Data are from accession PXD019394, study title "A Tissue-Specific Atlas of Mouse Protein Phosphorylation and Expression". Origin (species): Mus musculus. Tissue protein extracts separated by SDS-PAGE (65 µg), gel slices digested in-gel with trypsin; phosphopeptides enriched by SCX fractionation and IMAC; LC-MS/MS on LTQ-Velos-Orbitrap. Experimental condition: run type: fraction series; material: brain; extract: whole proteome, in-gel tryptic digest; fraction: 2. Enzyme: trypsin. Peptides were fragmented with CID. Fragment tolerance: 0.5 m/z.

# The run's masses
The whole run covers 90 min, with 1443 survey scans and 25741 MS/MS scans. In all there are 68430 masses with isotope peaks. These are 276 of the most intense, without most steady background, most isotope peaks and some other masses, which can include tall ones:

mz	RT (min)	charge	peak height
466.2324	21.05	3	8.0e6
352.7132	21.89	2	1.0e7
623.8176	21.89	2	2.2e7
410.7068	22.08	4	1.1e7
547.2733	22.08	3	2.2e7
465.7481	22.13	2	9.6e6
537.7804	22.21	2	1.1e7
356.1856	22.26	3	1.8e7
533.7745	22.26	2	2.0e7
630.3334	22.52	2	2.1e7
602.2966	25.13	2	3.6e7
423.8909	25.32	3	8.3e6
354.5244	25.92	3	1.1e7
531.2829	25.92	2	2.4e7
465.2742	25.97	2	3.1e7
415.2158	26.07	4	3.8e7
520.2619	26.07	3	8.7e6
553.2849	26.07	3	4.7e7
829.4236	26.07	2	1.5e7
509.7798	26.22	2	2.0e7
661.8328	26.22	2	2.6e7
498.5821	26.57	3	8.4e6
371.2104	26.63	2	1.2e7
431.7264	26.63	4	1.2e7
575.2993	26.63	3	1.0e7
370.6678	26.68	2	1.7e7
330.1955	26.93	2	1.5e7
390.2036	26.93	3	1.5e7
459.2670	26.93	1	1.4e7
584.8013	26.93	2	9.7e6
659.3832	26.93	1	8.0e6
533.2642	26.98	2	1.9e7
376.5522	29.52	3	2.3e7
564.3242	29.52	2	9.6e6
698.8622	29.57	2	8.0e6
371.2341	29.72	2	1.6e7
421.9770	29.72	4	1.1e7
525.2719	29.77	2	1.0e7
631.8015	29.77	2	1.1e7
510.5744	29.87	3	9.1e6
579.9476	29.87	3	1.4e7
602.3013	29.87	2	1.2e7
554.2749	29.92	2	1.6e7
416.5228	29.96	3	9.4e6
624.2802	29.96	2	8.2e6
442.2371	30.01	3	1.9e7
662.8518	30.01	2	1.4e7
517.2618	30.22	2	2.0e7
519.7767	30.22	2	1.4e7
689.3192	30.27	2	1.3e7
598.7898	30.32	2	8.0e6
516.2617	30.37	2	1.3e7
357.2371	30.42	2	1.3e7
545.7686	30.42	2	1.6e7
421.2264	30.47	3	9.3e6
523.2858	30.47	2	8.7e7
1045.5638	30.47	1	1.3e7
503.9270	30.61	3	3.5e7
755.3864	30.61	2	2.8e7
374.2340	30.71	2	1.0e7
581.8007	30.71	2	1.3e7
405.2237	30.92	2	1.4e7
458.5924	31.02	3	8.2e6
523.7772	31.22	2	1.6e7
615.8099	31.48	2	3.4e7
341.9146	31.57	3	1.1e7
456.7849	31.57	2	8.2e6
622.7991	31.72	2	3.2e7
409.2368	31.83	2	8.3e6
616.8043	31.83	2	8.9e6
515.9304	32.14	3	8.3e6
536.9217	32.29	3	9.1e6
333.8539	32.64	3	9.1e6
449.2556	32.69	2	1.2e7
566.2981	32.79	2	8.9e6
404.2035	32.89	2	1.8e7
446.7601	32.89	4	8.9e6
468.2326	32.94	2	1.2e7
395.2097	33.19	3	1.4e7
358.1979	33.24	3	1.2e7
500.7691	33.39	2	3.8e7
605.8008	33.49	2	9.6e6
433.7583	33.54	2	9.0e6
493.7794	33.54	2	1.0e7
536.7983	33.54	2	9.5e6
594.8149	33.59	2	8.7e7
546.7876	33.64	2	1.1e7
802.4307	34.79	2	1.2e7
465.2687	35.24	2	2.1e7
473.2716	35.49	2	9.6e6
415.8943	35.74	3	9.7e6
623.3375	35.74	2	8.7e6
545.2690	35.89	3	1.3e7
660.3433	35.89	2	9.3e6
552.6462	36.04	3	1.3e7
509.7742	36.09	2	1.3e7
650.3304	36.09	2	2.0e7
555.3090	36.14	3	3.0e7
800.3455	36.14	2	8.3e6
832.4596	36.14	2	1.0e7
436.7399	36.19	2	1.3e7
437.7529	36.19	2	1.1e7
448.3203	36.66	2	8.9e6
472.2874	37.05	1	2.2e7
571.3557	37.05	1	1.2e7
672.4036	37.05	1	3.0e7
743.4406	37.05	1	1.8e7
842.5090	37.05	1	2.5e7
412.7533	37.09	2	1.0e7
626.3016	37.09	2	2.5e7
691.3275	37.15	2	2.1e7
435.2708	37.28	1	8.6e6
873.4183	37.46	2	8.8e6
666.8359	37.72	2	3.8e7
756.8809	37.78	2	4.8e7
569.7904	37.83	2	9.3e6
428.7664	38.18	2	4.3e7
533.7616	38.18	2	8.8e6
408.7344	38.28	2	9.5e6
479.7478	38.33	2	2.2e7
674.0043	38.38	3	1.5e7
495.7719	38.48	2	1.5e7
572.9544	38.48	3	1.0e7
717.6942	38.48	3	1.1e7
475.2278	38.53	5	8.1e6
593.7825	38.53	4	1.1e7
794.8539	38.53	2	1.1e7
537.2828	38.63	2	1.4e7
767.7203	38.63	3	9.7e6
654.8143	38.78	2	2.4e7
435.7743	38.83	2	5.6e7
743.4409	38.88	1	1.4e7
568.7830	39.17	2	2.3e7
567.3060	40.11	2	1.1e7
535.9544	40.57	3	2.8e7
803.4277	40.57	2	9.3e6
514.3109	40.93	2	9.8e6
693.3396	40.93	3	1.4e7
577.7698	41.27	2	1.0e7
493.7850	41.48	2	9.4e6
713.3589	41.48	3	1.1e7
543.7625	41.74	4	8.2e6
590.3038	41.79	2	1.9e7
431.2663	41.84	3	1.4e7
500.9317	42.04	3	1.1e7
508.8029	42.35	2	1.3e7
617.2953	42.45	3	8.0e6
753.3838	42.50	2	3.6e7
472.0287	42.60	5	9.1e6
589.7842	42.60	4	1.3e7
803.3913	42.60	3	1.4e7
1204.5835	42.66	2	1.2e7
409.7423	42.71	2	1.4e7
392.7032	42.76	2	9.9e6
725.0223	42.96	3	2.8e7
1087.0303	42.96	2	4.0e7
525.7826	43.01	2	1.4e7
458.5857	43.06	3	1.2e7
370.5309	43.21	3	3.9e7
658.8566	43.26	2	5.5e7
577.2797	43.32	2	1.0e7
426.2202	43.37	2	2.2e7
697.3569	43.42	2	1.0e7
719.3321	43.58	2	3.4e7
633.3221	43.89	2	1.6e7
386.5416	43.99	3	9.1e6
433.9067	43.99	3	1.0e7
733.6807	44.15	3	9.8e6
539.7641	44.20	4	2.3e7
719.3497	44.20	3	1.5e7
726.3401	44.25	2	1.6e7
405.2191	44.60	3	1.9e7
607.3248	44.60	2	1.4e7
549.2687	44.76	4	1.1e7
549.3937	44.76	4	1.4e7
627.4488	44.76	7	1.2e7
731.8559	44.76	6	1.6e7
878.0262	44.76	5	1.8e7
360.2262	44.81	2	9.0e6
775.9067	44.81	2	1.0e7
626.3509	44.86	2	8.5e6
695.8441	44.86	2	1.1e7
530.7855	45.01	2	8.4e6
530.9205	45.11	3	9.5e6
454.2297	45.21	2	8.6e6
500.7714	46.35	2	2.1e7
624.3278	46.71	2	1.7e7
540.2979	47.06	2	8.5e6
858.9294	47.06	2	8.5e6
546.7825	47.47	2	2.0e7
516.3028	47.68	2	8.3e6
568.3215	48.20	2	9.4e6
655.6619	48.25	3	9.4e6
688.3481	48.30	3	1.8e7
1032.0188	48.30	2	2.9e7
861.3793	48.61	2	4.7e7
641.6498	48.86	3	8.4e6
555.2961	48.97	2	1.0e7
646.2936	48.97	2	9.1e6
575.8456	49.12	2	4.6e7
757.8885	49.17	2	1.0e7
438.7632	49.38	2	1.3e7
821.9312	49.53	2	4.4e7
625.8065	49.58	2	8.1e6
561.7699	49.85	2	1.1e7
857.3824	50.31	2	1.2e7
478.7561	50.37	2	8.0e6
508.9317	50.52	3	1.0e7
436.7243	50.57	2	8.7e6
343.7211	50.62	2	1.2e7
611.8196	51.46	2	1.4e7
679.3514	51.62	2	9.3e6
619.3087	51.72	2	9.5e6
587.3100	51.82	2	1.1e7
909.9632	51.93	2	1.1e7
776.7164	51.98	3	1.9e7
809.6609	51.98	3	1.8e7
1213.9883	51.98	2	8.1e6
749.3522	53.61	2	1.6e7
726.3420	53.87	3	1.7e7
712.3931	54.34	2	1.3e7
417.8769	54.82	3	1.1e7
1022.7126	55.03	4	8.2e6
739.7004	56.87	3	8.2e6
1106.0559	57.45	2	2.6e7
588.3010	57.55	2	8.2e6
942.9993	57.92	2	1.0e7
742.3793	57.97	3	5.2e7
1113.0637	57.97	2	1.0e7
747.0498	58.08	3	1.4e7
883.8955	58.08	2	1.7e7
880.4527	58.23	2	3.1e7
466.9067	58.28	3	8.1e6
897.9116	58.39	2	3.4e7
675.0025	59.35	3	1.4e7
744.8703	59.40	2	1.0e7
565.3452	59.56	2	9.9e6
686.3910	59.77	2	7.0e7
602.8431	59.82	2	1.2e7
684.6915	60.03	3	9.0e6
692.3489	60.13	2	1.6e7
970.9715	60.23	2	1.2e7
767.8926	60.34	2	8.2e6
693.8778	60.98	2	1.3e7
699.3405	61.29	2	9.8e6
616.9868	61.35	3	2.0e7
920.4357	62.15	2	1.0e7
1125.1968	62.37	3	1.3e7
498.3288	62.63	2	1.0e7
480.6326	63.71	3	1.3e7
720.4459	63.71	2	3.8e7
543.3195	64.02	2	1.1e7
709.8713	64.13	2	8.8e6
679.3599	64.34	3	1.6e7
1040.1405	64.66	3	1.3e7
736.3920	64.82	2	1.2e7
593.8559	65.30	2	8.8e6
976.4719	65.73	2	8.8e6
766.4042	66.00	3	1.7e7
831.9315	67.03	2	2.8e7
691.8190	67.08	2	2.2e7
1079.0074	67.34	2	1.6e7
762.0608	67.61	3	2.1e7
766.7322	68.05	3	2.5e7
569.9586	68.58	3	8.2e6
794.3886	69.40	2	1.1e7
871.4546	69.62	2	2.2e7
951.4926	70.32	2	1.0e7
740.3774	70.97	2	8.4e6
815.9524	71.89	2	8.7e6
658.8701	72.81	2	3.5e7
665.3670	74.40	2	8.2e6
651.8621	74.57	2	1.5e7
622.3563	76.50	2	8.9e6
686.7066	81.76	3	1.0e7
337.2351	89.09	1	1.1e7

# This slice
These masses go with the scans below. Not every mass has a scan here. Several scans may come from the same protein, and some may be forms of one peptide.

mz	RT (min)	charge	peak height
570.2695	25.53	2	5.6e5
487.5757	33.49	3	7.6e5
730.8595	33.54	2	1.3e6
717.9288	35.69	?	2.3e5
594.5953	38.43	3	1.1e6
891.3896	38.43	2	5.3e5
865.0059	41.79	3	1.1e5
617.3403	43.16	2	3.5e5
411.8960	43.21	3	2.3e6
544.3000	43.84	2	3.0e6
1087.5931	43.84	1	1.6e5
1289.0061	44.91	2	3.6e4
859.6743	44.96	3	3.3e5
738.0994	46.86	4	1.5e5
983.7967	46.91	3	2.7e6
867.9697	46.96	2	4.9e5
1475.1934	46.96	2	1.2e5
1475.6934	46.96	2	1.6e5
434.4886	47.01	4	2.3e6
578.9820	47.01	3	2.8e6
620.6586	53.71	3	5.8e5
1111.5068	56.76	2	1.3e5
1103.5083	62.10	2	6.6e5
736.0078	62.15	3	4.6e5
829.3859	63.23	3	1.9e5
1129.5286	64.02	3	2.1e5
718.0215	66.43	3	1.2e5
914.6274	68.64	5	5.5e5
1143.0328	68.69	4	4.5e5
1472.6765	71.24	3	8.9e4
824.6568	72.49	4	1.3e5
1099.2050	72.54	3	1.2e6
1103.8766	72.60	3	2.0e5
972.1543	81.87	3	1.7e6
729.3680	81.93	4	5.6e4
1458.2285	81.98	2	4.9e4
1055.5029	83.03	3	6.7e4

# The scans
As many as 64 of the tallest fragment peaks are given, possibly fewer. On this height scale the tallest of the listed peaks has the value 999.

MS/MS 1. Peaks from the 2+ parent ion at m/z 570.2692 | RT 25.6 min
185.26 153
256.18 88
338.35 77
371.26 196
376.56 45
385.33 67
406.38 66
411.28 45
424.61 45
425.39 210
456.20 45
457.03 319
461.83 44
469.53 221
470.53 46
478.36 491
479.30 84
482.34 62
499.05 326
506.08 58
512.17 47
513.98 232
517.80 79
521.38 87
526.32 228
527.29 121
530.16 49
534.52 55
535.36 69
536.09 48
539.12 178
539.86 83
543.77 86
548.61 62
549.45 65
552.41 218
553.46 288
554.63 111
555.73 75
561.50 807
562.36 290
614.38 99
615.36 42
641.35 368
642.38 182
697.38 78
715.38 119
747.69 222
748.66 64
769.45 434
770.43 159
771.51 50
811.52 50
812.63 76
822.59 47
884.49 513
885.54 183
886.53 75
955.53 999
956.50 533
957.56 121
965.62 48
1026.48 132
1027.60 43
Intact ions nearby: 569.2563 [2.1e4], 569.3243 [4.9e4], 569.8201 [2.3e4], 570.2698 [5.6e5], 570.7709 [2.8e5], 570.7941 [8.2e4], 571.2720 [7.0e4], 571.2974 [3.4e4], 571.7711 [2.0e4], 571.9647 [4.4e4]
Peptide call: LAADQDTSYR
Probability: 0.99
Other contenders: none close
Source protein: DmX-like protein 2 (Dmxl2, Q8BPN8)
Fragment annotation: y2 (338.35); y3 (425.39); y4 (526.32); y5 (641.35); y6 (769.45); y6++ (385.33); y7 (884.49); y8 (955.53); y8++ (478.36); y9 (1026.48); y9++ (513.98); b2 (185.26); b3 (256.18); b4 (371.26); b6 (614.38); b7 (715.38); b9 (965.62); b5-NH3 (482.34); b7-H2O (697.38); p-H2O++ (561.50); b6 isotope (615.36); y5 isotope (642.38); y6 isotope (770.43); y7 isotope (885.54); y8 isotope (956.50); y9 isotope (1027.60)

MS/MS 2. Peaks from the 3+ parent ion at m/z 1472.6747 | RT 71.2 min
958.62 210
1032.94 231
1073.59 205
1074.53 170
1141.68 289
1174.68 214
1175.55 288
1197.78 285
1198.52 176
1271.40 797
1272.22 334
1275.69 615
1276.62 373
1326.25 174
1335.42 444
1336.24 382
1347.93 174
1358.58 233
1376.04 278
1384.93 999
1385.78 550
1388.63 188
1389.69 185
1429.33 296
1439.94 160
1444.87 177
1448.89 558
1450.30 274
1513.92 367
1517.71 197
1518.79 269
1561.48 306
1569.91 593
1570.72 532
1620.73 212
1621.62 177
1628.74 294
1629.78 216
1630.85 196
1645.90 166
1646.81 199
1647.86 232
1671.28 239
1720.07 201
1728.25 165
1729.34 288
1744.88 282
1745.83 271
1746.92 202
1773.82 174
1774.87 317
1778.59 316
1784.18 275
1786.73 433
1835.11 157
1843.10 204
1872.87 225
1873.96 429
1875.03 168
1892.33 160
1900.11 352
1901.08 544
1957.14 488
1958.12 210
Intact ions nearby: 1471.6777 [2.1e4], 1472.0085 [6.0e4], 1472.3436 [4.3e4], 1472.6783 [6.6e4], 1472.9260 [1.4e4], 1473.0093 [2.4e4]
Peptide call: KPQSYEDHIESQSEDQYSELFQVQ[+0.9840]EITTDDIDLEPEK selected as M+2
Probability: 0.25
Other contenders: KPQSYEDHIESQSEDQYSELFQ[+0.9840]VQEITTDDIDLEPEK selected as M+2 (prob. 0.15); KPQSYEDHIESQSEDQ[+0.9840]YSELFQVQEITTDDIDLEPEK selected as M+2 (prob. 0.15); KPQSYEDHIESQ[+0.9840]SEDQYSELFQVQEITTDDIDLEPEK selected as M+2 (prob. 0.15)
Source protein: DmX-like protein 2 (Dmxl2, Q8BPN8), if the peptide is right
Fragment annotation, assuming the first: y8 (958.62); y9 (1073.59); y10 (1174.68); y11 (1275.69); y12 (1388.63); y13 (1517.71); y14 (1646.81); y16 (1873.96); y20++ (1175.55); y30++ (1784.18); b15 (1773.82); b17++ (1032.94); b20++ (1197.78); b21++ (1271.40); b22++ (1335.42); b23++ (1384.93); b24++ (1448.89); b25++ (1513.92); b27++ (1620.73); b28++ (1671.28); b30++ (1786.73); b31++ (1843.10); b32++ (1900.11); b33++ (1957.14); y14-H2O (1628.74); b22-H2O++ (1326.25); y9 isotope (1074.53); y11 isotope (1276.62); y12 isotope (1389.69); y14-H2O isotope (1629.78); y14 isotope (1647.86); y16 isotope (1875.03)

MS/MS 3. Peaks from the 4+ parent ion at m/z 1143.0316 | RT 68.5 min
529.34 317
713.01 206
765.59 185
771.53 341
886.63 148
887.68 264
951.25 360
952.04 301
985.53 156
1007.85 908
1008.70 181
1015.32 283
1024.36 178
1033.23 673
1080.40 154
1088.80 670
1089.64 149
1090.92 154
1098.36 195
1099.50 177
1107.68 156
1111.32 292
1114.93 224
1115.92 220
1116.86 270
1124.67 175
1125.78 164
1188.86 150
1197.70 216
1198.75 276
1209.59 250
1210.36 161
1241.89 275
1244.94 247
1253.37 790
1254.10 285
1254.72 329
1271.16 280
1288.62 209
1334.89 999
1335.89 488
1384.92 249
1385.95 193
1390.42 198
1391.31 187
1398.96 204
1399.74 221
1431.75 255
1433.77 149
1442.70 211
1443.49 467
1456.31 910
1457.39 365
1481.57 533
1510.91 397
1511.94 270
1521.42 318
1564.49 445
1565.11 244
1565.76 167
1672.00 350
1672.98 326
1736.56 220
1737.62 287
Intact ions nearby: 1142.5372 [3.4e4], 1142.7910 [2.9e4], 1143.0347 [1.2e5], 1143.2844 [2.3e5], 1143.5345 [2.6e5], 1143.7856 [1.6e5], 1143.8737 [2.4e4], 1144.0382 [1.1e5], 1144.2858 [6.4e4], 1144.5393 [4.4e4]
Peptide call: KPQSYEDHIESQSEDQYSELFQVQEITTDDIDLEPEKR
Probability: 0.99
Other contenders: none close
Source protein: DmX-like protein 2 (Dmxl2, Q8BPN8)
Fragment annotation: y4 (529.34); y6 (771.53); y7 (886.63); y12 (1431.75); y17++ (1015.32); y18++ (1088.80); y21++ (1253.37); y22++ (1334.89); y23++ (1398.96); y24++ (1456.31); y26++ (1564.49); y28++ (1672.00); y29++ (1736.56); b8 (985.53); b9 (1098.36); b12 (1442.70); b13++ (765.59); b15++ (887.68); b17++ (1033.23); b20++ (1197.70); b21++ (1271.16); b23++ (1384.92); y16++ or b16++ (951.25); y20++ or b10-H2O (1209.59)

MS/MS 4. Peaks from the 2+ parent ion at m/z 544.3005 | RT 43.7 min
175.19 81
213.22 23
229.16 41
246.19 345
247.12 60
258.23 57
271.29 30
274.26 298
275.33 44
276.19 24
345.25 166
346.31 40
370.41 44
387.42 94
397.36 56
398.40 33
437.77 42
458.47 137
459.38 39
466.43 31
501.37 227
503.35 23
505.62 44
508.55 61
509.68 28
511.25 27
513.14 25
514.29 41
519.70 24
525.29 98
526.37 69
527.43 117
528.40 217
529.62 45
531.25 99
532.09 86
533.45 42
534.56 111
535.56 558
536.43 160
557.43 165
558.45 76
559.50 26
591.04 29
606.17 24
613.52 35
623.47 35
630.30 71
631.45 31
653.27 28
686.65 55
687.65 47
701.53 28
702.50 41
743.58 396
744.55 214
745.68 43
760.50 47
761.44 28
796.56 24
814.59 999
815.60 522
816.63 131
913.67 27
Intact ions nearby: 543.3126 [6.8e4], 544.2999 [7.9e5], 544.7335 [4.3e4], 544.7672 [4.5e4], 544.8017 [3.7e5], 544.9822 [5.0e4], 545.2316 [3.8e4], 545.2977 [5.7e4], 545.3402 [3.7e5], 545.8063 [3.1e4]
Peptide call: C[+57.0215]IAGEVAIVR
Probability: 0.99
Other contenders: none close
Source protein: DmX-like protein 2 (Dmxl2, Q8BPN8)
Fragment annotation: y1 (175.19); y3 (387.42); y4 (458.47); y5 (557.43); y7 (743.58); y8 (814.59); b3 (345.25); b5 (531.25); b6 (630.30); b7 (701.53); b9 (913.67); y3-NH3 (370.41); a2 (246.19); a5 (503.35); b2 or y2 (274.26); p-H2O++ (535.56); y4 isotope (459.38); y5 isotope (558.45); b6 isotope (631.45); y7 isotope (744.55); y8 isotope (815.60)

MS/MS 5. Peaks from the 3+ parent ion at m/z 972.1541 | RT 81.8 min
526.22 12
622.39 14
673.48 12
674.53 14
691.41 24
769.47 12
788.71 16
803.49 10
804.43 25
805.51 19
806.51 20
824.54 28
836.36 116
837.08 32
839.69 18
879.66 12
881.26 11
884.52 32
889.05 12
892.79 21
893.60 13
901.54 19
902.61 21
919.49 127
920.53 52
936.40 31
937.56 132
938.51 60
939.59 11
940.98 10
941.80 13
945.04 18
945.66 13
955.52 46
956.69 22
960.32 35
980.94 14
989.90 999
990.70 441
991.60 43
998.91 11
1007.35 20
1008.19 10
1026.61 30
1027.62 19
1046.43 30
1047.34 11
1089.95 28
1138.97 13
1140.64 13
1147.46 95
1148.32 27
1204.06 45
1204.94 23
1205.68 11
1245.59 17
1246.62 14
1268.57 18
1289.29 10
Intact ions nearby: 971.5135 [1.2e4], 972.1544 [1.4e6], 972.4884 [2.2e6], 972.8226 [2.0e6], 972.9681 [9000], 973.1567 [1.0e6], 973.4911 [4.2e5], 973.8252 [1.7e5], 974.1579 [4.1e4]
Relative to scan 1, this peptide measures about 1774.92 Da heavier. The peaks in common include scan 1's y7, y8 and y9.
Peptide call: DYTEIDSIPPLPLHALLAADQDTSYR
Probability: 0.99
Other contenders: none close
Source protein: DmX-like protein 2 (Dmxl2, Q8BPN8)
Fragment annotation: y7 (884.52); y8 (955.52); y9 (1026.61); y15++ (836.36); y16++ (892.79); y18++ (989.90); y19++ (1046.43); y20++ (1089.95); y21++ (1147.46); b7 (824.54); b8 (937.56); b7-H2O (806.51); b8-H2O (919.49); b19-H2O++ (1007.35); b8-H2O isotope (920.53); y8 isotope (956.69); y9 isotope (1027.62)

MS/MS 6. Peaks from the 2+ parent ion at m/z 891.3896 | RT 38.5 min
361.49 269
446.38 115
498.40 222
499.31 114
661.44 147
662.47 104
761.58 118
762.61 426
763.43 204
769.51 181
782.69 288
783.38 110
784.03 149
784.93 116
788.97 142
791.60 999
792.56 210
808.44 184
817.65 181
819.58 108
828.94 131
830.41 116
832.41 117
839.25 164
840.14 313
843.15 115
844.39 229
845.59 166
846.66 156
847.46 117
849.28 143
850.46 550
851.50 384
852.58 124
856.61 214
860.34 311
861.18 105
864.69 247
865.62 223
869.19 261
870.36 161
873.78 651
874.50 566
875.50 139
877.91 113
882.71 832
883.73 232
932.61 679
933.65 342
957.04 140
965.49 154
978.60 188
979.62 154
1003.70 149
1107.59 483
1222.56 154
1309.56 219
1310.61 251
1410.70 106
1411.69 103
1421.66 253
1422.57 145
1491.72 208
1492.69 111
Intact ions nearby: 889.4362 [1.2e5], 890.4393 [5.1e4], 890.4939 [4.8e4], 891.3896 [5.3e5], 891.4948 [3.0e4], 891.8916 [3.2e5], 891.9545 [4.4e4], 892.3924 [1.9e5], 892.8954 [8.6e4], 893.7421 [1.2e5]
Peptide call: SLGNTSDESETYHWR
Probability: 0.98
Other contenders: none close
Source protein: DmX-like protein 2 (Dmxl2, Q8BPN8)
Fragment annotation: y2 (361.49); y3 (498.40); y4 (661.44); y5 (762.61); y7 (978.60); y8 (1107.59); y9 (1222.56); y10 (1309.56); y11 (1410.70); y13++ (791.60); b13 (1421.66); y6-NH3 or b9-NH3 (874.50); p-H2O++ (882.71); y5 isotope (763.43); y11 isotope (1411.69); b13 isotope (1422.57)

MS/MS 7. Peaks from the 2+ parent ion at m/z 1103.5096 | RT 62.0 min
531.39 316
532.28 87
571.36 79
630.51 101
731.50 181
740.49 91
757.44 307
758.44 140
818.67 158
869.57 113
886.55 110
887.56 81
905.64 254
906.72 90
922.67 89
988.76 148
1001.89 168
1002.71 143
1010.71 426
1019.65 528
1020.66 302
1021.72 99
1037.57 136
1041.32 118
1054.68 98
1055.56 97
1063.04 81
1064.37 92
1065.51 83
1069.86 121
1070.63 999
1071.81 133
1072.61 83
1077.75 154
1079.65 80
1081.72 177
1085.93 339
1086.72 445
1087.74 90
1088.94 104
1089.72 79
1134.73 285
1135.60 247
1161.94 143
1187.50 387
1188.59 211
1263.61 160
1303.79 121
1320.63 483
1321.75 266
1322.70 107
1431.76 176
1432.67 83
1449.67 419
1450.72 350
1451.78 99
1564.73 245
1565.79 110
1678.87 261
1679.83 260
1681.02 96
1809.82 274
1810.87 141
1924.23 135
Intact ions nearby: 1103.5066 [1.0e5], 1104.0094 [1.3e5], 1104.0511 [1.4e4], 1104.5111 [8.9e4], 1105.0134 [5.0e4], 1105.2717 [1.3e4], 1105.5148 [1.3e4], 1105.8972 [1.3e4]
Peptide call: WPLMNDEGEDNSSTVSIVGR
Probability: 0.99
Other contenders: none close
Source protein: DmX-like protein 2 (Dmxl2, Q8BPN8)
Fragment annotation: y5 (531.39); y6 (630.51); y7 (731.50); y8 (818.67); y10 (1019.65); y11 (1134.73); y12 (1263.61); y13 (1320.63); y14 (1449.67); y15 (1564.73); y16 (1678.87); y17 (1809.82); y19++ (1010.71); b6 (757.44); b7 (886.55); b10 (1187.50); y14-H2O (1431.76); b6-NH3 (740.49); y9 or y17++ (905.64); y5 isotope (532.28); b6 isotope (758.44); y10 isotope (1020.66); y11 isotope (1135.60); b10 isotope (1188.59); y13 isotope (1321.75); y14 isotope (1450.72); y15 isotope (1565.79); y16 isotope (1679.83); y17 isotope (1810.87)

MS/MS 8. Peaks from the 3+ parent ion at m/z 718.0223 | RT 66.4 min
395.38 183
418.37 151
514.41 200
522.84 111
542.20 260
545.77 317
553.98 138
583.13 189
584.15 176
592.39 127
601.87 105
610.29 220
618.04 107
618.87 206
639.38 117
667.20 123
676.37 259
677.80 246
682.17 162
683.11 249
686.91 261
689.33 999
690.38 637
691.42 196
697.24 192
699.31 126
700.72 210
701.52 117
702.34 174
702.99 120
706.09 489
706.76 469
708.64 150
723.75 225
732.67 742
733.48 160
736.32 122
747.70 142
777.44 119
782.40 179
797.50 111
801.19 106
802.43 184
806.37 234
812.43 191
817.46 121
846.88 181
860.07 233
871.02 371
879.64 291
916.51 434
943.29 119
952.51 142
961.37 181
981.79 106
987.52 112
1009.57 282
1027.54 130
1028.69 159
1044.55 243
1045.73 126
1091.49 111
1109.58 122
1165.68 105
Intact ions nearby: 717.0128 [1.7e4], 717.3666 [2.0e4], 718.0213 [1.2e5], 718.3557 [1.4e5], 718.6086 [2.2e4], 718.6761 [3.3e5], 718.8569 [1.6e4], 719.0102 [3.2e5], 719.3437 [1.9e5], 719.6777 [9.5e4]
Peptide call: EDGSHILTVGVGANIFM[+15.9949]YGR
Probability: 0.99
Other contenders: none close
Source protein: DmX-like protein 2 (Dmxl2, Q8BPN8)
Fragment annotation: y3 (395.38); y4 (542.20); y5 (689.33); y6 (802.43); y7 (916.51); y8 (987.52); y9 (1044.55); y9++ (522.84); b6 (639.38); b9 (952.51); b10 (1009.57); b12 (1165.68); b13++ (618.87); b15++ (732.67); b17++ (879.64); y9-NH3 (1027.54); b11-H2O++ (545.77); y9 isotope (1045.73)

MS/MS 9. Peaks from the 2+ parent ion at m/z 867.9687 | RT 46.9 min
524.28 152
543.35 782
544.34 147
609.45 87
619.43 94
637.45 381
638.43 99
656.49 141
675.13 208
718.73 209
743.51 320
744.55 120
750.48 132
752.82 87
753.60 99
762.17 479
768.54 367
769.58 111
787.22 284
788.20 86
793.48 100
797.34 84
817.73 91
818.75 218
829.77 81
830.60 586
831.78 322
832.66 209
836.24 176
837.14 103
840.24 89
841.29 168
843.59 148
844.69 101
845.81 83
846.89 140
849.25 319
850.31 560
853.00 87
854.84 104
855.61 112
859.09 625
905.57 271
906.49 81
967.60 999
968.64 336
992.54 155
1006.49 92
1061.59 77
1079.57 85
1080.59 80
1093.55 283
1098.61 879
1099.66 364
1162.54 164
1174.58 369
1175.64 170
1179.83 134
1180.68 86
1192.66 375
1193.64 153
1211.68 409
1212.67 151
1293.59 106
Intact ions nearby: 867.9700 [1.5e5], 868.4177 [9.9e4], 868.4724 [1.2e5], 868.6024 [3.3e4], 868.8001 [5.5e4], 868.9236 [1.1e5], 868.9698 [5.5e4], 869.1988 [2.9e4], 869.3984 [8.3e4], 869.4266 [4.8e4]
Peptide call: VLSSHLMHSSLPGLTR
Probability: 0.99
Other contenders: none close
Source protein: DmX-like protein 2 (Dmxl2, Q8BPN8)
Fragment annotation: y5 (543.35); y6 (656.49); y7 (743.51); y8 (830.60); y9 (967.60); y10 (1098.61); y11 (1211.68); y12++ (675.13); y14++ (762.17); b5 (524.28); b6 (637.45); b7 (768.54); b8 (905.57); b9 (992.54); b10 (1079.57); b11 (1192.66); b6-H2O (619.43); b7-H2O (750.48); b10-H2O (1061.59); a6 (609.45); p-H2O++ (859.09); y5 isotope (544.34); y7 isotope (744.55); b7 isotope (769.58); y8 isotope (831.78); b8 isotope (906.49); y9 isotope (968.64); y10 isotope (1099.66); b11 isotope (1193.64); y11 isotope (1212.67)

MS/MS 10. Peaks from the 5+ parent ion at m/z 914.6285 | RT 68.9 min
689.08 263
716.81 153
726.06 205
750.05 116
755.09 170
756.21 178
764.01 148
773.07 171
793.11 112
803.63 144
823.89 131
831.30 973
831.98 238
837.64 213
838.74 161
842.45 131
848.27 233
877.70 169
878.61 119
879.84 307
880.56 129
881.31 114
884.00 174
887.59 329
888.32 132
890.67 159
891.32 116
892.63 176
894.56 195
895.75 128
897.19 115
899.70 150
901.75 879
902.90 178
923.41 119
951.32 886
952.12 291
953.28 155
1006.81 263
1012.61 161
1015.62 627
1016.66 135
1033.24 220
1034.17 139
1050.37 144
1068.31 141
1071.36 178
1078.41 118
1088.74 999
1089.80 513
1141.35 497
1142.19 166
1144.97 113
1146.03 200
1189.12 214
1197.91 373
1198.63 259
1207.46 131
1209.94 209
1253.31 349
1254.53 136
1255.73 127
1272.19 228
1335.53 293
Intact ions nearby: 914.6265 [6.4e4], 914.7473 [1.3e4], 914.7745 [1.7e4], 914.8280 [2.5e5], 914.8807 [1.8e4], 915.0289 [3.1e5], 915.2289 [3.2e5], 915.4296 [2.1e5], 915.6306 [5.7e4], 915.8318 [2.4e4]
The same neutral mass as scan 3, in a different charge state and at about the same time. The peaks in common include scan 3's b15++, b17++, b20++, y18++ and y21++.
Peptide call: KPQSYEDHIESQSEDQYSELFQVQEITTDDIDLEPEKR
Probability: 0.90
Other contenders: none close
Source protein: DmX-like protein 2 (Dmxl2, Q8BPN8)
Fragment annotation: y15++ (901.75); y18++ (1088.74); y20++ (1209.94); y21++ (1253.31); b7 (848.27); b15++ (887.59); b17++ (1033.24); b19++ (1141.35); b20++ (1197.91); b16++ or y16++ (951.32)

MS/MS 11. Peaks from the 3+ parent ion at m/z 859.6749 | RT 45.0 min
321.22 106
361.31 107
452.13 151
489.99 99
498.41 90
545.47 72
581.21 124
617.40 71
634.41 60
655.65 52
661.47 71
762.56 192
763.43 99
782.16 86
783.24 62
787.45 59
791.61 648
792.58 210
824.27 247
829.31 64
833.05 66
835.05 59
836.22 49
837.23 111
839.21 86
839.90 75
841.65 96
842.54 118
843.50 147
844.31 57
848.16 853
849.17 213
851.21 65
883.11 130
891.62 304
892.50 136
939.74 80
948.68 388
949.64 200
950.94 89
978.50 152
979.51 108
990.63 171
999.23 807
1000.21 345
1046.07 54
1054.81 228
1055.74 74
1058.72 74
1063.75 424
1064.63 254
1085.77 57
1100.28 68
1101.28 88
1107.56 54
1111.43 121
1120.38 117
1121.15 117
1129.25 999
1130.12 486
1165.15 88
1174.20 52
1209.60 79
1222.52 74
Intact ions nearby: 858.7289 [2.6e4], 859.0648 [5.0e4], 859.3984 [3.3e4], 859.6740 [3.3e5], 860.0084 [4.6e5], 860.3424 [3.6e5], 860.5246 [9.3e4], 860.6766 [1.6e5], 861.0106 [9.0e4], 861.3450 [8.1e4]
Against scan 6, the neutral mass is about 795.24 Da heavier. Recurring here: that scan's y2, y3, y4, y5, y7, y8, y9 and y13++.
Peptide call: C[+57.0215]C[+57.0215]METNSLGNTSDESETYHWR
Probability: 0.99
Other contenders: none close
Source protein: DmX-like protein 2 (Dmxl2, Q8BPN8)
Fragment annotation: y2 (361.31); y3 (498.41); y4 (661.47); y5 (762.56); y7 (978.50); y7++ (489.99); y8 (1107.56); y9 (1222.52); y10++ (655.65); y13++ (791.61); y14++ (848.16); y16++ (948.68); y17++ (999.23); y18++ (1063.75); y19++ (1129.25); b2 (321.22); b3 (452.13); b4 (581.21); b15-H2O++ (835.05); y15++ or y6 (891.62); y5 isotope (763.43); y7 isotope (979.51)

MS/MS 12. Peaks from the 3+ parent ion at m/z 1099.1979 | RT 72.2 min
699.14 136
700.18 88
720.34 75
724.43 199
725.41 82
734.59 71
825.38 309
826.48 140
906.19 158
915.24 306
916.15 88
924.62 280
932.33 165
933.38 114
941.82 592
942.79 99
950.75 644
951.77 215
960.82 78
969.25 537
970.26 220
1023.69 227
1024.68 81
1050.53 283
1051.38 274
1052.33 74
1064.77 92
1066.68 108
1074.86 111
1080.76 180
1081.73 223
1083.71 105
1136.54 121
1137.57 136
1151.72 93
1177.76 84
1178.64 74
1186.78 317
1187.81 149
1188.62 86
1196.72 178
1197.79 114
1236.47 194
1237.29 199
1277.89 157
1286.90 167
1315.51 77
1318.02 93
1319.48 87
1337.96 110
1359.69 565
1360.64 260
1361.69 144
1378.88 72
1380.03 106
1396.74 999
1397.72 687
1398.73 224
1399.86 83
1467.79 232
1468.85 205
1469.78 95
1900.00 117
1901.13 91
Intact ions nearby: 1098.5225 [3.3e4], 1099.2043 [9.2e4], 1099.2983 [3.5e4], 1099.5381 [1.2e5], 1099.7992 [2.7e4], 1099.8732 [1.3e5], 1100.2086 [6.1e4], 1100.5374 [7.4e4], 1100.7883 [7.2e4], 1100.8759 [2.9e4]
Peptide call: ATPSAGHLSSSSIYPVC[+57.0215]LAPYLVVTTC[+57.0215]SDNK
Probability: 0.90
Other contenders: none close
Source protein: DmX-like protein 2 (Dmxl2, Q8BPN8)
Fragment annotation: y6 (724.43); y7 (825.38); y8 (924.62); y9 (1023.69); y10 (1136.54); y12 (1396.74); y12++ (699.14); y13 (1467.79); y13++ (734.59); y17++ (969.25); y18++ (1050.53); y24++ (1337.96); b12 (1083.71); b13 (1196.72); b14 (1359.69); b18++ (915.24); b19 (1900.00); b19++ (950.75); b21++ (1080.76); b23++ (1186.78); b24++ (1236.47); b25++ (1286.90); y12-H2O (1378.88); y17-NH3++ (960.82); b18-H2O++ (906.19); b19-H2O++ (941.82); b23-H2O++ (1177.76); b25-H2O++ (1277.89); y6 isotope (725.41); y7 isotope (826.48); y9 isotope (1024.68); b13 isotope (1197.79); b14 isotope (1360.64); y12 isotope (1397.72); y13 isotope (1468.85); b19 isotope (1901.13)

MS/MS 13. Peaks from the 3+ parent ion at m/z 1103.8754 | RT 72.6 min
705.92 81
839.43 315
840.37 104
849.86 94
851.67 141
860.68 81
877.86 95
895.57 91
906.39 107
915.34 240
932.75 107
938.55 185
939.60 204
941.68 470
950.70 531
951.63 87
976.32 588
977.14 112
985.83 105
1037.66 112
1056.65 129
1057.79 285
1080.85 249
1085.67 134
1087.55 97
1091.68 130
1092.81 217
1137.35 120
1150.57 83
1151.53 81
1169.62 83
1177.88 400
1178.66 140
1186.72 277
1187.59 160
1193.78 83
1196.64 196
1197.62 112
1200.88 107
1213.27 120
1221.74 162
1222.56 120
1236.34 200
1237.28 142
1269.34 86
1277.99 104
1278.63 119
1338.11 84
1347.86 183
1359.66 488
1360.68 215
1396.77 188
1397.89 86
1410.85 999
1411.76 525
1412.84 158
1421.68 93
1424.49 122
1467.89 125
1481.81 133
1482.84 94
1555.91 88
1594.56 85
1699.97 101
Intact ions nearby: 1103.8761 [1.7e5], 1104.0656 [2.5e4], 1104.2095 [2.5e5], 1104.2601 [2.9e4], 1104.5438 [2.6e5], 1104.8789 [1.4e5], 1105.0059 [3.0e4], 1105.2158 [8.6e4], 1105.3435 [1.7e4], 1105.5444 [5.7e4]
Peptide call: ATPSAGHLSSSSIYPVC[+57.0215]LAPYLVVTTC[+71.0371]SDNK
Probability: 0.35
Other contenders: none close
Source protein: DmX-like protein 2 (Dmxl2, Q8BPN8), if the peptide is right
Fragment annotation: y7 (839.43); y8 (938.55); y9 (1037.66); y10 (1150.57); y12 (1410.85); y12++ (705.92); y13 (1481.81); y15++ (877.86); y17++ (976.32); y18++ (1057.79); b13 (1196.64); b14 (1359.66); b16 (1555.91); b18++ (915.34); b19++ (950.70); b21++ (1080.85); b22++ (1137.35); b23++ (1186.72); b27++ (1424.49); b28++ (1467.89); b19-H2O++ (941.68); b23-H2O++ (1177.88); y7 isotope (840.37); b13 isotope (1197.62); b14 isotope (1360.68); y12 isotope (1411.76); y13 isotope (1482.84)

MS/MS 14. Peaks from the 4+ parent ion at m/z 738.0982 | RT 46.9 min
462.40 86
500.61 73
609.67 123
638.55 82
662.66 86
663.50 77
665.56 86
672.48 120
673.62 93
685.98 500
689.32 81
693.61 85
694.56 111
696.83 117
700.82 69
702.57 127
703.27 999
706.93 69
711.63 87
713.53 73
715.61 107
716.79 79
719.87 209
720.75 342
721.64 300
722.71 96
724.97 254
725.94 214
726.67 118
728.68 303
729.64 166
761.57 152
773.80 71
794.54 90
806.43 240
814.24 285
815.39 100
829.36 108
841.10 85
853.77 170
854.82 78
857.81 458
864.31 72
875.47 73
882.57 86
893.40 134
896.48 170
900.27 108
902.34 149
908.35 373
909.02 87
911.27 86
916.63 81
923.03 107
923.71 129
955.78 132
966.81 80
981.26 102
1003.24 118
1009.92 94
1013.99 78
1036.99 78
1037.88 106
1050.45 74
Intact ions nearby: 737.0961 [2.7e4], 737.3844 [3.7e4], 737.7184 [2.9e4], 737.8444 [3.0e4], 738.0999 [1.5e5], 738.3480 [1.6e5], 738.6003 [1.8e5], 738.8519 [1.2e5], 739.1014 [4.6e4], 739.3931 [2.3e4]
Peptide call: NLDSSPETSSSMSSVPHSSSIANLQTASK
Probability: 0.90
Other contenders: none close
Source protein: DmX-like protein 2 (Dmxl2, Q8BPN8)
Fragment annotation: y14++ (720.75); y17++ (857.81); y18++ (923.03); y19++ (966.81); y20++ (1009.92); y27+++ (908.35); b20++ (1003.24); b21-H2O++ (1050.45); y7 or y15-H2O++ (761.57)

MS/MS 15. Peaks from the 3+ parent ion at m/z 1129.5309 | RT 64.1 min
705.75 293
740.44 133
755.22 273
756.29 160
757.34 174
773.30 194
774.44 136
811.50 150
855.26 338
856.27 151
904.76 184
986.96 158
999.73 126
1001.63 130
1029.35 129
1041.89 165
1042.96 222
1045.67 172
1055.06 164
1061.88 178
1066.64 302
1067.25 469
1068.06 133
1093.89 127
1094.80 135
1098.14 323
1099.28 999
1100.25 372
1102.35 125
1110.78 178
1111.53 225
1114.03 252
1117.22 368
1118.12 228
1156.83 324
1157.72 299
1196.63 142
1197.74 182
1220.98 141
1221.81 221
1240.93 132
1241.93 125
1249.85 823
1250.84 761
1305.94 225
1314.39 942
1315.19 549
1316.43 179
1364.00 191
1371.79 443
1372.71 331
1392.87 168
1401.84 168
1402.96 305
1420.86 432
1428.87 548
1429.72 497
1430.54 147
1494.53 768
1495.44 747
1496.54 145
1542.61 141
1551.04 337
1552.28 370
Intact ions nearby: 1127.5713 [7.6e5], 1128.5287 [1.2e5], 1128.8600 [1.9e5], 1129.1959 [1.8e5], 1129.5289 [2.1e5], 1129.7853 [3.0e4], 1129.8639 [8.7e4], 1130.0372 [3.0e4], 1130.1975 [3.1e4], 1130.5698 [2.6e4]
Peptide call: WPLMNDEGEDNSSTVSIVGRPVAVSC[+57.0215]SYTGR selected as M+3
Probability: 0.85
Other contenders: WPLMN[+0.9840]DEGEDNSSTVSIVGRPVAVSC[+57.0215]SYTGR selected as M+2 (prob. 0.05)
Source protein: DmX-like protein 2 (Dmxl2, Q8BPN8)
Fragment annotation, assuming the first: y11 (1196.63); y15++ (811.50); y16++ (855.26); y17++ (904.76); y20++ (1041.89); y22++ (1156.83); y23++ (1220.98); y24++ (1249.85); y25++ (1314.39); y26++ (1371.79); y27++ (1428.87); y28++ (1494.53); y29++ (1551.04); y30+++ (1066.64); b6 (757.34); b20++ (1094.80); y21++ or y10 (1099.28)

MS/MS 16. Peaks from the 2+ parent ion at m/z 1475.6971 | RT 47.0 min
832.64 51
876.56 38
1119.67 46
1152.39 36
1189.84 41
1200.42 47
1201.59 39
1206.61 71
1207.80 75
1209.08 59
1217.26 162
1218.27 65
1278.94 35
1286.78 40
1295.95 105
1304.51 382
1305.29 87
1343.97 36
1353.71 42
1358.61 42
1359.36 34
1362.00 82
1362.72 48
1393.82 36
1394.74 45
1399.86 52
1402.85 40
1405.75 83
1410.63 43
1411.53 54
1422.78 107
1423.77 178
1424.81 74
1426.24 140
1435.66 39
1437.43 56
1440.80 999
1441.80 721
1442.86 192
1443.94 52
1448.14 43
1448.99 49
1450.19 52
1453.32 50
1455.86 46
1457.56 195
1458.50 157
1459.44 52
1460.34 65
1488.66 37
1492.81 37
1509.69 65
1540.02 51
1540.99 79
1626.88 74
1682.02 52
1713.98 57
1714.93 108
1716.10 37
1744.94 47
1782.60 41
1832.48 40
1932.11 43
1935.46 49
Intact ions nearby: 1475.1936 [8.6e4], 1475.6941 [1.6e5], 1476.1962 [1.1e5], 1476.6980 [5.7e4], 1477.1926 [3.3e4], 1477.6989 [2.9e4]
Peptide call: NLDSSPETSSSMSSVPHSSSIANLQTASK selected as M+1
Probability: 0.98
Other contenders: none close
Source protein: DmX-like protein 2 (Dmxl2, Q8BPN8)
Fragment annotation: y8 (832.64); y11 (1119.67); y12 (1206.61); y14 (1440.80); y16 (1626.88); y17 (1713.98); y19 (1932.11); y24++ (1217.26); y26++ (1304.51); y27++ (1362.00); b14 (1410.63); b15 (1509.69); y14-H2O (1422.78); y14-NH3 (1423.77); y14-NH3 isotope (1424.81); y14 isotope (1441.80)

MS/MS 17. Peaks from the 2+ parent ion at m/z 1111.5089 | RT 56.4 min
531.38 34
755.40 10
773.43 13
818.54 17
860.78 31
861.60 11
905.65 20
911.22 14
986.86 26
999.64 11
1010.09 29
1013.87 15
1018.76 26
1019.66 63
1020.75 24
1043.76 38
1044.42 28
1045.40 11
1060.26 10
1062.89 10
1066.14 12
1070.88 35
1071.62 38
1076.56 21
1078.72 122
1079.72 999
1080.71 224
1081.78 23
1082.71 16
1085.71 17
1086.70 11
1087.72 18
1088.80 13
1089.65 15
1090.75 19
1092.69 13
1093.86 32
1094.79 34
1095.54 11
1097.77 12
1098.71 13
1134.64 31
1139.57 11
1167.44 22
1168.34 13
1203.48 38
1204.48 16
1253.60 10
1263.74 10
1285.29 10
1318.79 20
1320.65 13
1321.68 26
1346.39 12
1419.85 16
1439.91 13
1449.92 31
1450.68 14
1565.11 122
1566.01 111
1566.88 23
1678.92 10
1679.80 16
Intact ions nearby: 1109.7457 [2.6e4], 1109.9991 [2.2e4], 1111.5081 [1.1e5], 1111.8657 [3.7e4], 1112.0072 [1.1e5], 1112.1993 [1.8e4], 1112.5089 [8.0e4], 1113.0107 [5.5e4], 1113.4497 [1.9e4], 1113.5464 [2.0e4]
Against scan 7, the neutral mass is about 16.00 Da heavier. The peaks in common include that scan's y5, y10 and y11. Shifted by that mass, divided by the ion's charge: that scan's b10 to 1203.48, y19++ to 1018.76.
Peptide call: WPLM[+15.9949]NDEGEDNSSTVSIVGR
Probability: 0.98
Other contenders: none close
Source protein: DmX-like protein 2 (Dmxl2, Q8BPN8)
Fragment annotation: y5 (531.38); y10 (1019.66); y11 (1134.64); y19++ (1018.76); b10 (1203.48); b9-NH3 (1071.62); y10 isotope (1020.75); b10 isotope (1204.48)

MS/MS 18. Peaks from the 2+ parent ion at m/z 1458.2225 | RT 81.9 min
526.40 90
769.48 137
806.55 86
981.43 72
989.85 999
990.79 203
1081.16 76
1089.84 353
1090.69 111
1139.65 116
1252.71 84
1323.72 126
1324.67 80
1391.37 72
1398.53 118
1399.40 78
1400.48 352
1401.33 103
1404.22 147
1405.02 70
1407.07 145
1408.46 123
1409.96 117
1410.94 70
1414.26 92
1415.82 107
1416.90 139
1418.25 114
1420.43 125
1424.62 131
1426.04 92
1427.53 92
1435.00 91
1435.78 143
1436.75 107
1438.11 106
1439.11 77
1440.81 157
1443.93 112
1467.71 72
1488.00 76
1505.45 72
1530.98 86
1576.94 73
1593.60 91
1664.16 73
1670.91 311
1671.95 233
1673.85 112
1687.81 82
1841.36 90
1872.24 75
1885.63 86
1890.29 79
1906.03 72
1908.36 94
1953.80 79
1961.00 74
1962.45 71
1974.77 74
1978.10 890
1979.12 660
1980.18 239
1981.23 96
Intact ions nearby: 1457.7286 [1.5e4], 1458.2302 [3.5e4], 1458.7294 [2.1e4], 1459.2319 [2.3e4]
Peptide call: DYTEIDSIPPLPLHALLAADQDTSYR selected as M+1
Probability: 0.90
Other contenders: none close
Source protein: DmX-like protein 2 (Dmxl2, Q8BPN8)
Fragment annotation: y4 (526.40); y6 (769.48); y10 (1139.65); y11 (1252.71); y15 (1670.91); y18 (1978.10); y18++ (989.85); y20++ (1089.84); y25++ (1400.48); y18-NH3 (1961.00); y25-H2O++ (1391.37); y12 or b12-H2O (1323.72); y15 isotope (1671.95); y18 isotope (1979.12)

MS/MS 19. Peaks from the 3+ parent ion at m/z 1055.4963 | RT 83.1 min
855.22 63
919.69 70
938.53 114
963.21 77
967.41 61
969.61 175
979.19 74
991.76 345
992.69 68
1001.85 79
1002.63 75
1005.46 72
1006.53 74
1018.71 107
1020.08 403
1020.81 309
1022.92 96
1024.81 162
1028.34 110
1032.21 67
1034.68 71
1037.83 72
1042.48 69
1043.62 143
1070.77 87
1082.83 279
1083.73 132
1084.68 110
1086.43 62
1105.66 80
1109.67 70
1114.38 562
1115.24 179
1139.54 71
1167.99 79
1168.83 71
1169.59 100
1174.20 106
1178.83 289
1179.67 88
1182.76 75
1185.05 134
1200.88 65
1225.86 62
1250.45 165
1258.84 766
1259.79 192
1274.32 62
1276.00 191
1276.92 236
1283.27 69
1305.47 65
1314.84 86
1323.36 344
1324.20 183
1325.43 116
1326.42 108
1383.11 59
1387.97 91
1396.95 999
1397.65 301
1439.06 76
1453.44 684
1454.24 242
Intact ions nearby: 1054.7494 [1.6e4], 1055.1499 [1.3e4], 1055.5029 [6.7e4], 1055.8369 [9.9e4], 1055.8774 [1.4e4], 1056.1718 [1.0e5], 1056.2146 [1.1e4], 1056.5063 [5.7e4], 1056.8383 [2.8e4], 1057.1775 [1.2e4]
Peptide call: VC[+57.0215]IFEC[+57.0215]ESTGGSEWVLEQTIHLDDLVK
Probability: 0.90
Other contenders: none close
Source protein: DmX-like protein 2 (Dmxl2, Q8BPN8)
Fragment annotation: y14++ (855.22); y17++ (991.76); y18++ (1020.08); y19++ (1070.77); y20++ (1114.38); y21++ (1178.83); y22++ (1258.84); y23++ (1323.36); y24++ (1396.95); y25++ (1453.44); b7 (938.53)

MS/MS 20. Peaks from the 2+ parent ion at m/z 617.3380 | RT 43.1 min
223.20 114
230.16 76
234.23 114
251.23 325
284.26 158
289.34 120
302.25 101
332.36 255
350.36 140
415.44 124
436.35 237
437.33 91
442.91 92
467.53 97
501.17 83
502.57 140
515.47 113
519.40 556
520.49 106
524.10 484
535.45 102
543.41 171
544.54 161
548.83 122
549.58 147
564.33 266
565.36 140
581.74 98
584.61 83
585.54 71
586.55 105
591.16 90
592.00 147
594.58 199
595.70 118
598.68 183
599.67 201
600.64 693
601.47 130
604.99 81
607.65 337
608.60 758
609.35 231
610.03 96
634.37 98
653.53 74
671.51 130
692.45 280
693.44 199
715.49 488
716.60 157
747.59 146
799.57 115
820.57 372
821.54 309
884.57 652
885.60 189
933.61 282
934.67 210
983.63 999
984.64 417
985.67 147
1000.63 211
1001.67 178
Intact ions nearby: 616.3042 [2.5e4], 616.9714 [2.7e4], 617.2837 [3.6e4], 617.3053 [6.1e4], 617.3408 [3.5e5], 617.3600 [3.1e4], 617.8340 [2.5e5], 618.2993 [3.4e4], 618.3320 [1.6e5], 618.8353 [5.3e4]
Peptide call: HLVHLDWVSK
Probability: 0.99
Other contenders: none close
Source protein: DmX-like protein 2 (Dmxl2, Q8BPN8)
Fragment annotation: y2 (234.23); y4 (519.40); y5 (634.37); y6 (747.59); y7 (884.57); y7++ (442.91); y8 (983.63); b2 (251.23); b3 (350.36); b6 (715.49); b8 (1000.63); b3-H2O (332.36); a2 (223.20); p-H2O++ (608.60); y4 isotope (520.49); b6 isotope (716.60); y7 isotope (885.60); y8 isotope (984.64)

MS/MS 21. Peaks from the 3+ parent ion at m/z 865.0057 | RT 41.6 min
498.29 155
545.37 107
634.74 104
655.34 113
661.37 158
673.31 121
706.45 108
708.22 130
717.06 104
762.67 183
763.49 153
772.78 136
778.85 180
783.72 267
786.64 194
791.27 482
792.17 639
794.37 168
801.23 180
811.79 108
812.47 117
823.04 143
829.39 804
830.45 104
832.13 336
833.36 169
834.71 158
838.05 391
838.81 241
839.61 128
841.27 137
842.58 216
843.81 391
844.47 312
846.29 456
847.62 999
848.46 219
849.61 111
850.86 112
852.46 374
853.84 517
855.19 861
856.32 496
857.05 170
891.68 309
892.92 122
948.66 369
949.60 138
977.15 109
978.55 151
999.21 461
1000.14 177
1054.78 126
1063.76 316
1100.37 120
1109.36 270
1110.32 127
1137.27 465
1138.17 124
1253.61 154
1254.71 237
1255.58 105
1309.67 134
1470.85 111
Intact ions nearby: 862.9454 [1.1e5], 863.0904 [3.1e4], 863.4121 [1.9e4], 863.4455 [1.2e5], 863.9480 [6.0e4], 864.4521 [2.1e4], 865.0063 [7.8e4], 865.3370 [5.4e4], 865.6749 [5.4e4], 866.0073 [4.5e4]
Against scan 11, the neutral mass is about 15.99 Da heavier. Shared peaks include that scan's y3, y4, y7, y10++, y13++, y16++, y17++ and y18++. Shifted by that mass, divided by the ion's charge: scan 11's y19++ to 1137.27.
Peptide call: C[+57.0215]C[+57.0215]M[+15.9949]ETNSLGNTSDESETYHWR
Probability: 0.99
Other contenders: none close
Source protein: DmX-like protein 2 (Dmxl2, Q8BPN8)
Fragment annotation: y3 (498.29); y4 (661.37); y7 (978.55); y10 (1309.67); y10++ (655.34); y13++ (791.27); y14++ (847.62); y15++ (891.68); y16++ (948.66); y17++ (999.21); y18++ (1063.76); y19++ (1137.27)

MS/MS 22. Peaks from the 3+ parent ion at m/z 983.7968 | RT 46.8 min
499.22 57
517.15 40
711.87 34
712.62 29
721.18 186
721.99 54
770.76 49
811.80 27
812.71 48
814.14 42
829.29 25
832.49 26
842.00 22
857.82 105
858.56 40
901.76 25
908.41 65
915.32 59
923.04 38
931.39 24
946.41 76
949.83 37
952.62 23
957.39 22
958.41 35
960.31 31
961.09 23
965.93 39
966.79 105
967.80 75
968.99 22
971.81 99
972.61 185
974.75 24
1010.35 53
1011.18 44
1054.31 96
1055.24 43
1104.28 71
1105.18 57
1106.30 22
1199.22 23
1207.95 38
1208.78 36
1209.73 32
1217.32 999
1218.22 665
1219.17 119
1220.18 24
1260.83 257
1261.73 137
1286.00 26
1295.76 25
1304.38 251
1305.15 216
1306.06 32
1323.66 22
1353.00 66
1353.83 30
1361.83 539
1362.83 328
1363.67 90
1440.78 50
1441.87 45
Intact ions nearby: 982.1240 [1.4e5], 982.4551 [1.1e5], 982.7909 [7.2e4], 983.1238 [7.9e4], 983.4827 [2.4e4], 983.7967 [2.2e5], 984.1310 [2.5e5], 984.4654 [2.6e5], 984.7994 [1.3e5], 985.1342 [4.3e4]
The same neutral mass as scan 14, at another charge and at about the same time. Recurring here: that scan's y14++, y17++, y18++ and y19++.
Peptide call: NLDSSPETSSSMSSVPHSSSIANLQTASK
Probability: 0.99
Other contenders: none close
Source protein: DmX-like protein 2 (Dmxl2, Q8BPN8)
Fragment annotation: y8 (832.49); y14 (1440.78); y14++ (721.18); y16++ (814.14); y17++ (857.82); y18++ (923.04); y19++ (966.79); y22++ (1104.28); y24++ (1217.32); y25++ (1260.83); y26++ (1304.38); y27++ (1361.83); b9 (931.39); b5-H2O (499.22); y14 isotope (1441.87)

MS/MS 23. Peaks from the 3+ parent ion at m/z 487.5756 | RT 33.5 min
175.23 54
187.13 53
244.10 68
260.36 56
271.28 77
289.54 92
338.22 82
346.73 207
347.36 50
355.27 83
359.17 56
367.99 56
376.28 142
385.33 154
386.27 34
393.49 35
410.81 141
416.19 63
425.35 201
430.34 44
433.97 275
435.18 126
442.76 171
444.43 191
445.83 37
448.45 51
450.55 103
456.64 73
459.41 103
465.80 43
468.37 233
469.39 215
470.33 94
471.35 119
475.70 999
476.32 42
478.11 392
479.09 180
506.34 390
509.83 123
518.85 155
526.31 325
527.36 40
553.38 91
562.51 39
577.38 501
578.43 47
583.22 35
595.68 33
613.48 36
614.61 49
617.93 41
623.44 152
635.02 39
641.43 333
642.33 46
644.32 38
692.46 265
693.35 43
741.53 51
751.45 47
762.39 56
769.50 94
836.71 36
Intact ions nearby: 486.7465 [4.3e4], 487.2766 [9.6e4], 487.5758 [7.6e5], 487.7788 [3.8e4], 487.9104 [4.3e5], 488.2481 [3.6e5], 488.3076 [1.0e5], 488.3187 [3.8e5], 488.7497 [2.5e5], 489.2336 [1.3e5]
Relative to scan 1, the neutral mass is about 321.18 Da heavier. Recurring here: that scan's y2, y3, y4, y5, y6, y6++ and y8++. Moved by the same mass: scan 1's b2 to 506.34 (b5 here), b3 to 577.38 (b6 here), b4 to 692.46 (b7 here).
Peptide call: HALLAADQDTSYR
Probability: 0.99
Other contenders: none close
Source protein: DmX-like protein 2 (Dmxl2, Q8BPN8)
Fragment annotation: y1 (175.23); y2 (338.22); y3 (425.35); y4 (526.31); y5 (641.43); y6 (769.50); y6++ (385.33); y7++ (442.76); y8++ (478.11); b5 (506.34); b6 (577.38); b6++ (289.54); b7 (692.46); b7++ (346.73); b8++ (410.81); b9++ (468.37); b10++ (518.85); b11++ (562.51); y6-H2O++ (376.28); b9-H2O++ (459.41); b10-H2O++ (509.83); b11-H2O++ (553.38); y4 isotope (527.36); b6 isotope (578.43); y5 isotope (642.33); b7 isotope (693.35)

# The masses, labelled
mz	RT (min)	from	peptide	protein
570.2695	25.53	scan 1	LAADQDTSYR	Dmxl2
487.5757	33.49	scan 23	HALLAADQDTSYR	Dmxl2
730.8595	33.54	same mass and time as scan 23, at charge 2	HALLAADQDTSYR	Dmxl2
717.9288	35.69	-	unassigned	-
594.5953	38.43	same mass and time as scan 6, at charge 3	SLGNTSDESETYHWR	Dmxl2
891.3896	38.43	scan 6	SLGNTSDESETYHWR	Dmxl2
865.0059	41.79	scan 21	C[+57.0215]C[+57.0215]M[+15.9949]ETNSLGNTSDESETYHWR	Dmxl2
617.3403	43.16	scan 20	HLVHLDWVSK	Dmxl2
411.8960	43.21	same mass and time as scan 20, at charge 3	HLVHLDWVSK	Dmxl2
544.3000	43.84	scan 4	C[+57.0215]IAGEVAIVR	Dmxl2
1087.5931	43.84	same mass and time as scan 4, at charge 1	C[+57.0215]IAGEVAIVR	Dmxl2
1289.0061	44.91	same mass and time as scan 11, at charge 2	C[+57.0215]C[+57.0215]METNSLGNTSDESETYHWR	Dmxl2
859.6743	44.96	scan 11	C[+57.0215]C[+57.0215]METNSLGNTSDESETYHWR	Dmxl2
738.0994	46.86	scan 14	NLDSSPETSSSMSSVPHSSSIANLQTASK	Dmxl2
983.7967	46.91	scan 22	NLDSSPETSSSMSSVPHSSSIANLQTASK	Dmxl2
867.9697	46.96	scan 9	VLSSHLMHSSLPGLTR	Dmxl2
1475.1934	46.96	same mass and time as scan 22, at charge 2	NLDSSPETSSSMSSVPHSSSIANLQTASK	Dmxl2
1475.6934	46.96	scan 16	NLDSSPETSSSMSSVPHSSSIANLQTASK selected as M+1	Dmxl2
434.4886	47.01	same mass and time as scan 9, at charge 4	VLSSHLMHSSLPGLTR	Dmxl2
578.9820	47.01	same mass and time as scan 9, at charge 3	VLSSHLMHSSLPGLTR	Dmxl2
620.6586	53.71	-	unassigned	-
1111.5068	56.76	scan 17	WPLM[+15.9949]NDEGEDNSSTVSIVGR	Dmxl2
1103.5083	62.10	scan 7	WPLMNDEGEDNSSTVSIVGR	Dmxl2
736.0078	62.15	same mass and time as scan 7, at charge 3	WPLMNDEGEDNSSTVSIVGR	Dmxl2
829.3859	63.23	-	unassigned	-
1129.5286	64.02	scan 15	WPLMNDEGEDNSSTVSIVGRPVAVSC[+57.0215]SYTGR selected as M+3	Dmxl2
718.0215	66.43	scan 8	EDGSHILTVGVGANIFM[+15.9949]YGR	Dmxl2
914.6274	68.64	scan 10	KPQSYEDHIESQSEDQYSELFQVQEITTDDIDLEPEKR	Dmxl2
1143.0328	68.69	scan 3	KPQSYEDHIESQSEDQYSELFQVQEITTDDIDLEPEKR	Dmxl2
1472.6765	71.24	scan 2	KPQSYEDHIESQSEDQYSELFQVQ[+0.9840]EITTDDIDLEPEK selected as M+2 (only a guess)	Dmxl2, if the peptide is right
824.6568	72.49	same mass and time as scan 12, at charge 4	ATPSAGHLSSSSIYPVC[+57.0215]LAPYLVVTTC[+57.0215]SDNK	Dmxl2
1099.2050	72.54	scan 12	ATPSAGHLSSSSIYPVC[+57.0215]LAPYLVVTTC[+57.0215]SDNK	Dmxl2
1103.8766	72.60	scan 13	ATPSAGHLSSSSIYPVC[+57.0215]LAPYLVVTTC[+71.0371]SDNK (only a guess)	Dmxl2, if the peptide is right
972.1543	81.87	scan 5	DYTEIDSIPPLPLHALLAADQDTSYR	Dmxl2
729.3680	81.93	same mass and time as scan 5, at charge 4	DYTEIDSIPPLPLHALLAADQDTSYR	Dmxl2
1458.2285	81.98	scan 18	DYTEIDSIPPLPLHALLAADQDTSYR selected as M+1	Dmxl2
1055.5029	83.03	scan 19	VC[+57.0215]IFEC[+57.0215]ESTGGSEWVLEQTIHLDDLVK	Dmxl2

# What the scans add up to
- Scans 1, 3, 4, 5, 6, 7, 8, 9, 10, 11, 12, 14, 15, 16, 17, 18, 19, 20, 21, 22 and 23: 15 peptides of DmX-like protein 2 (Dmxl2, Q8BPN8). These scans cover residues 942-970, 994-1024, 1030-1050, 1052-1082, 1105-1131, 1168-1197, 1373-1382, 1418-1443, 1451-1488 and 1512-1527 of its 3032 residues. Scans 2 and 13 may belong here too.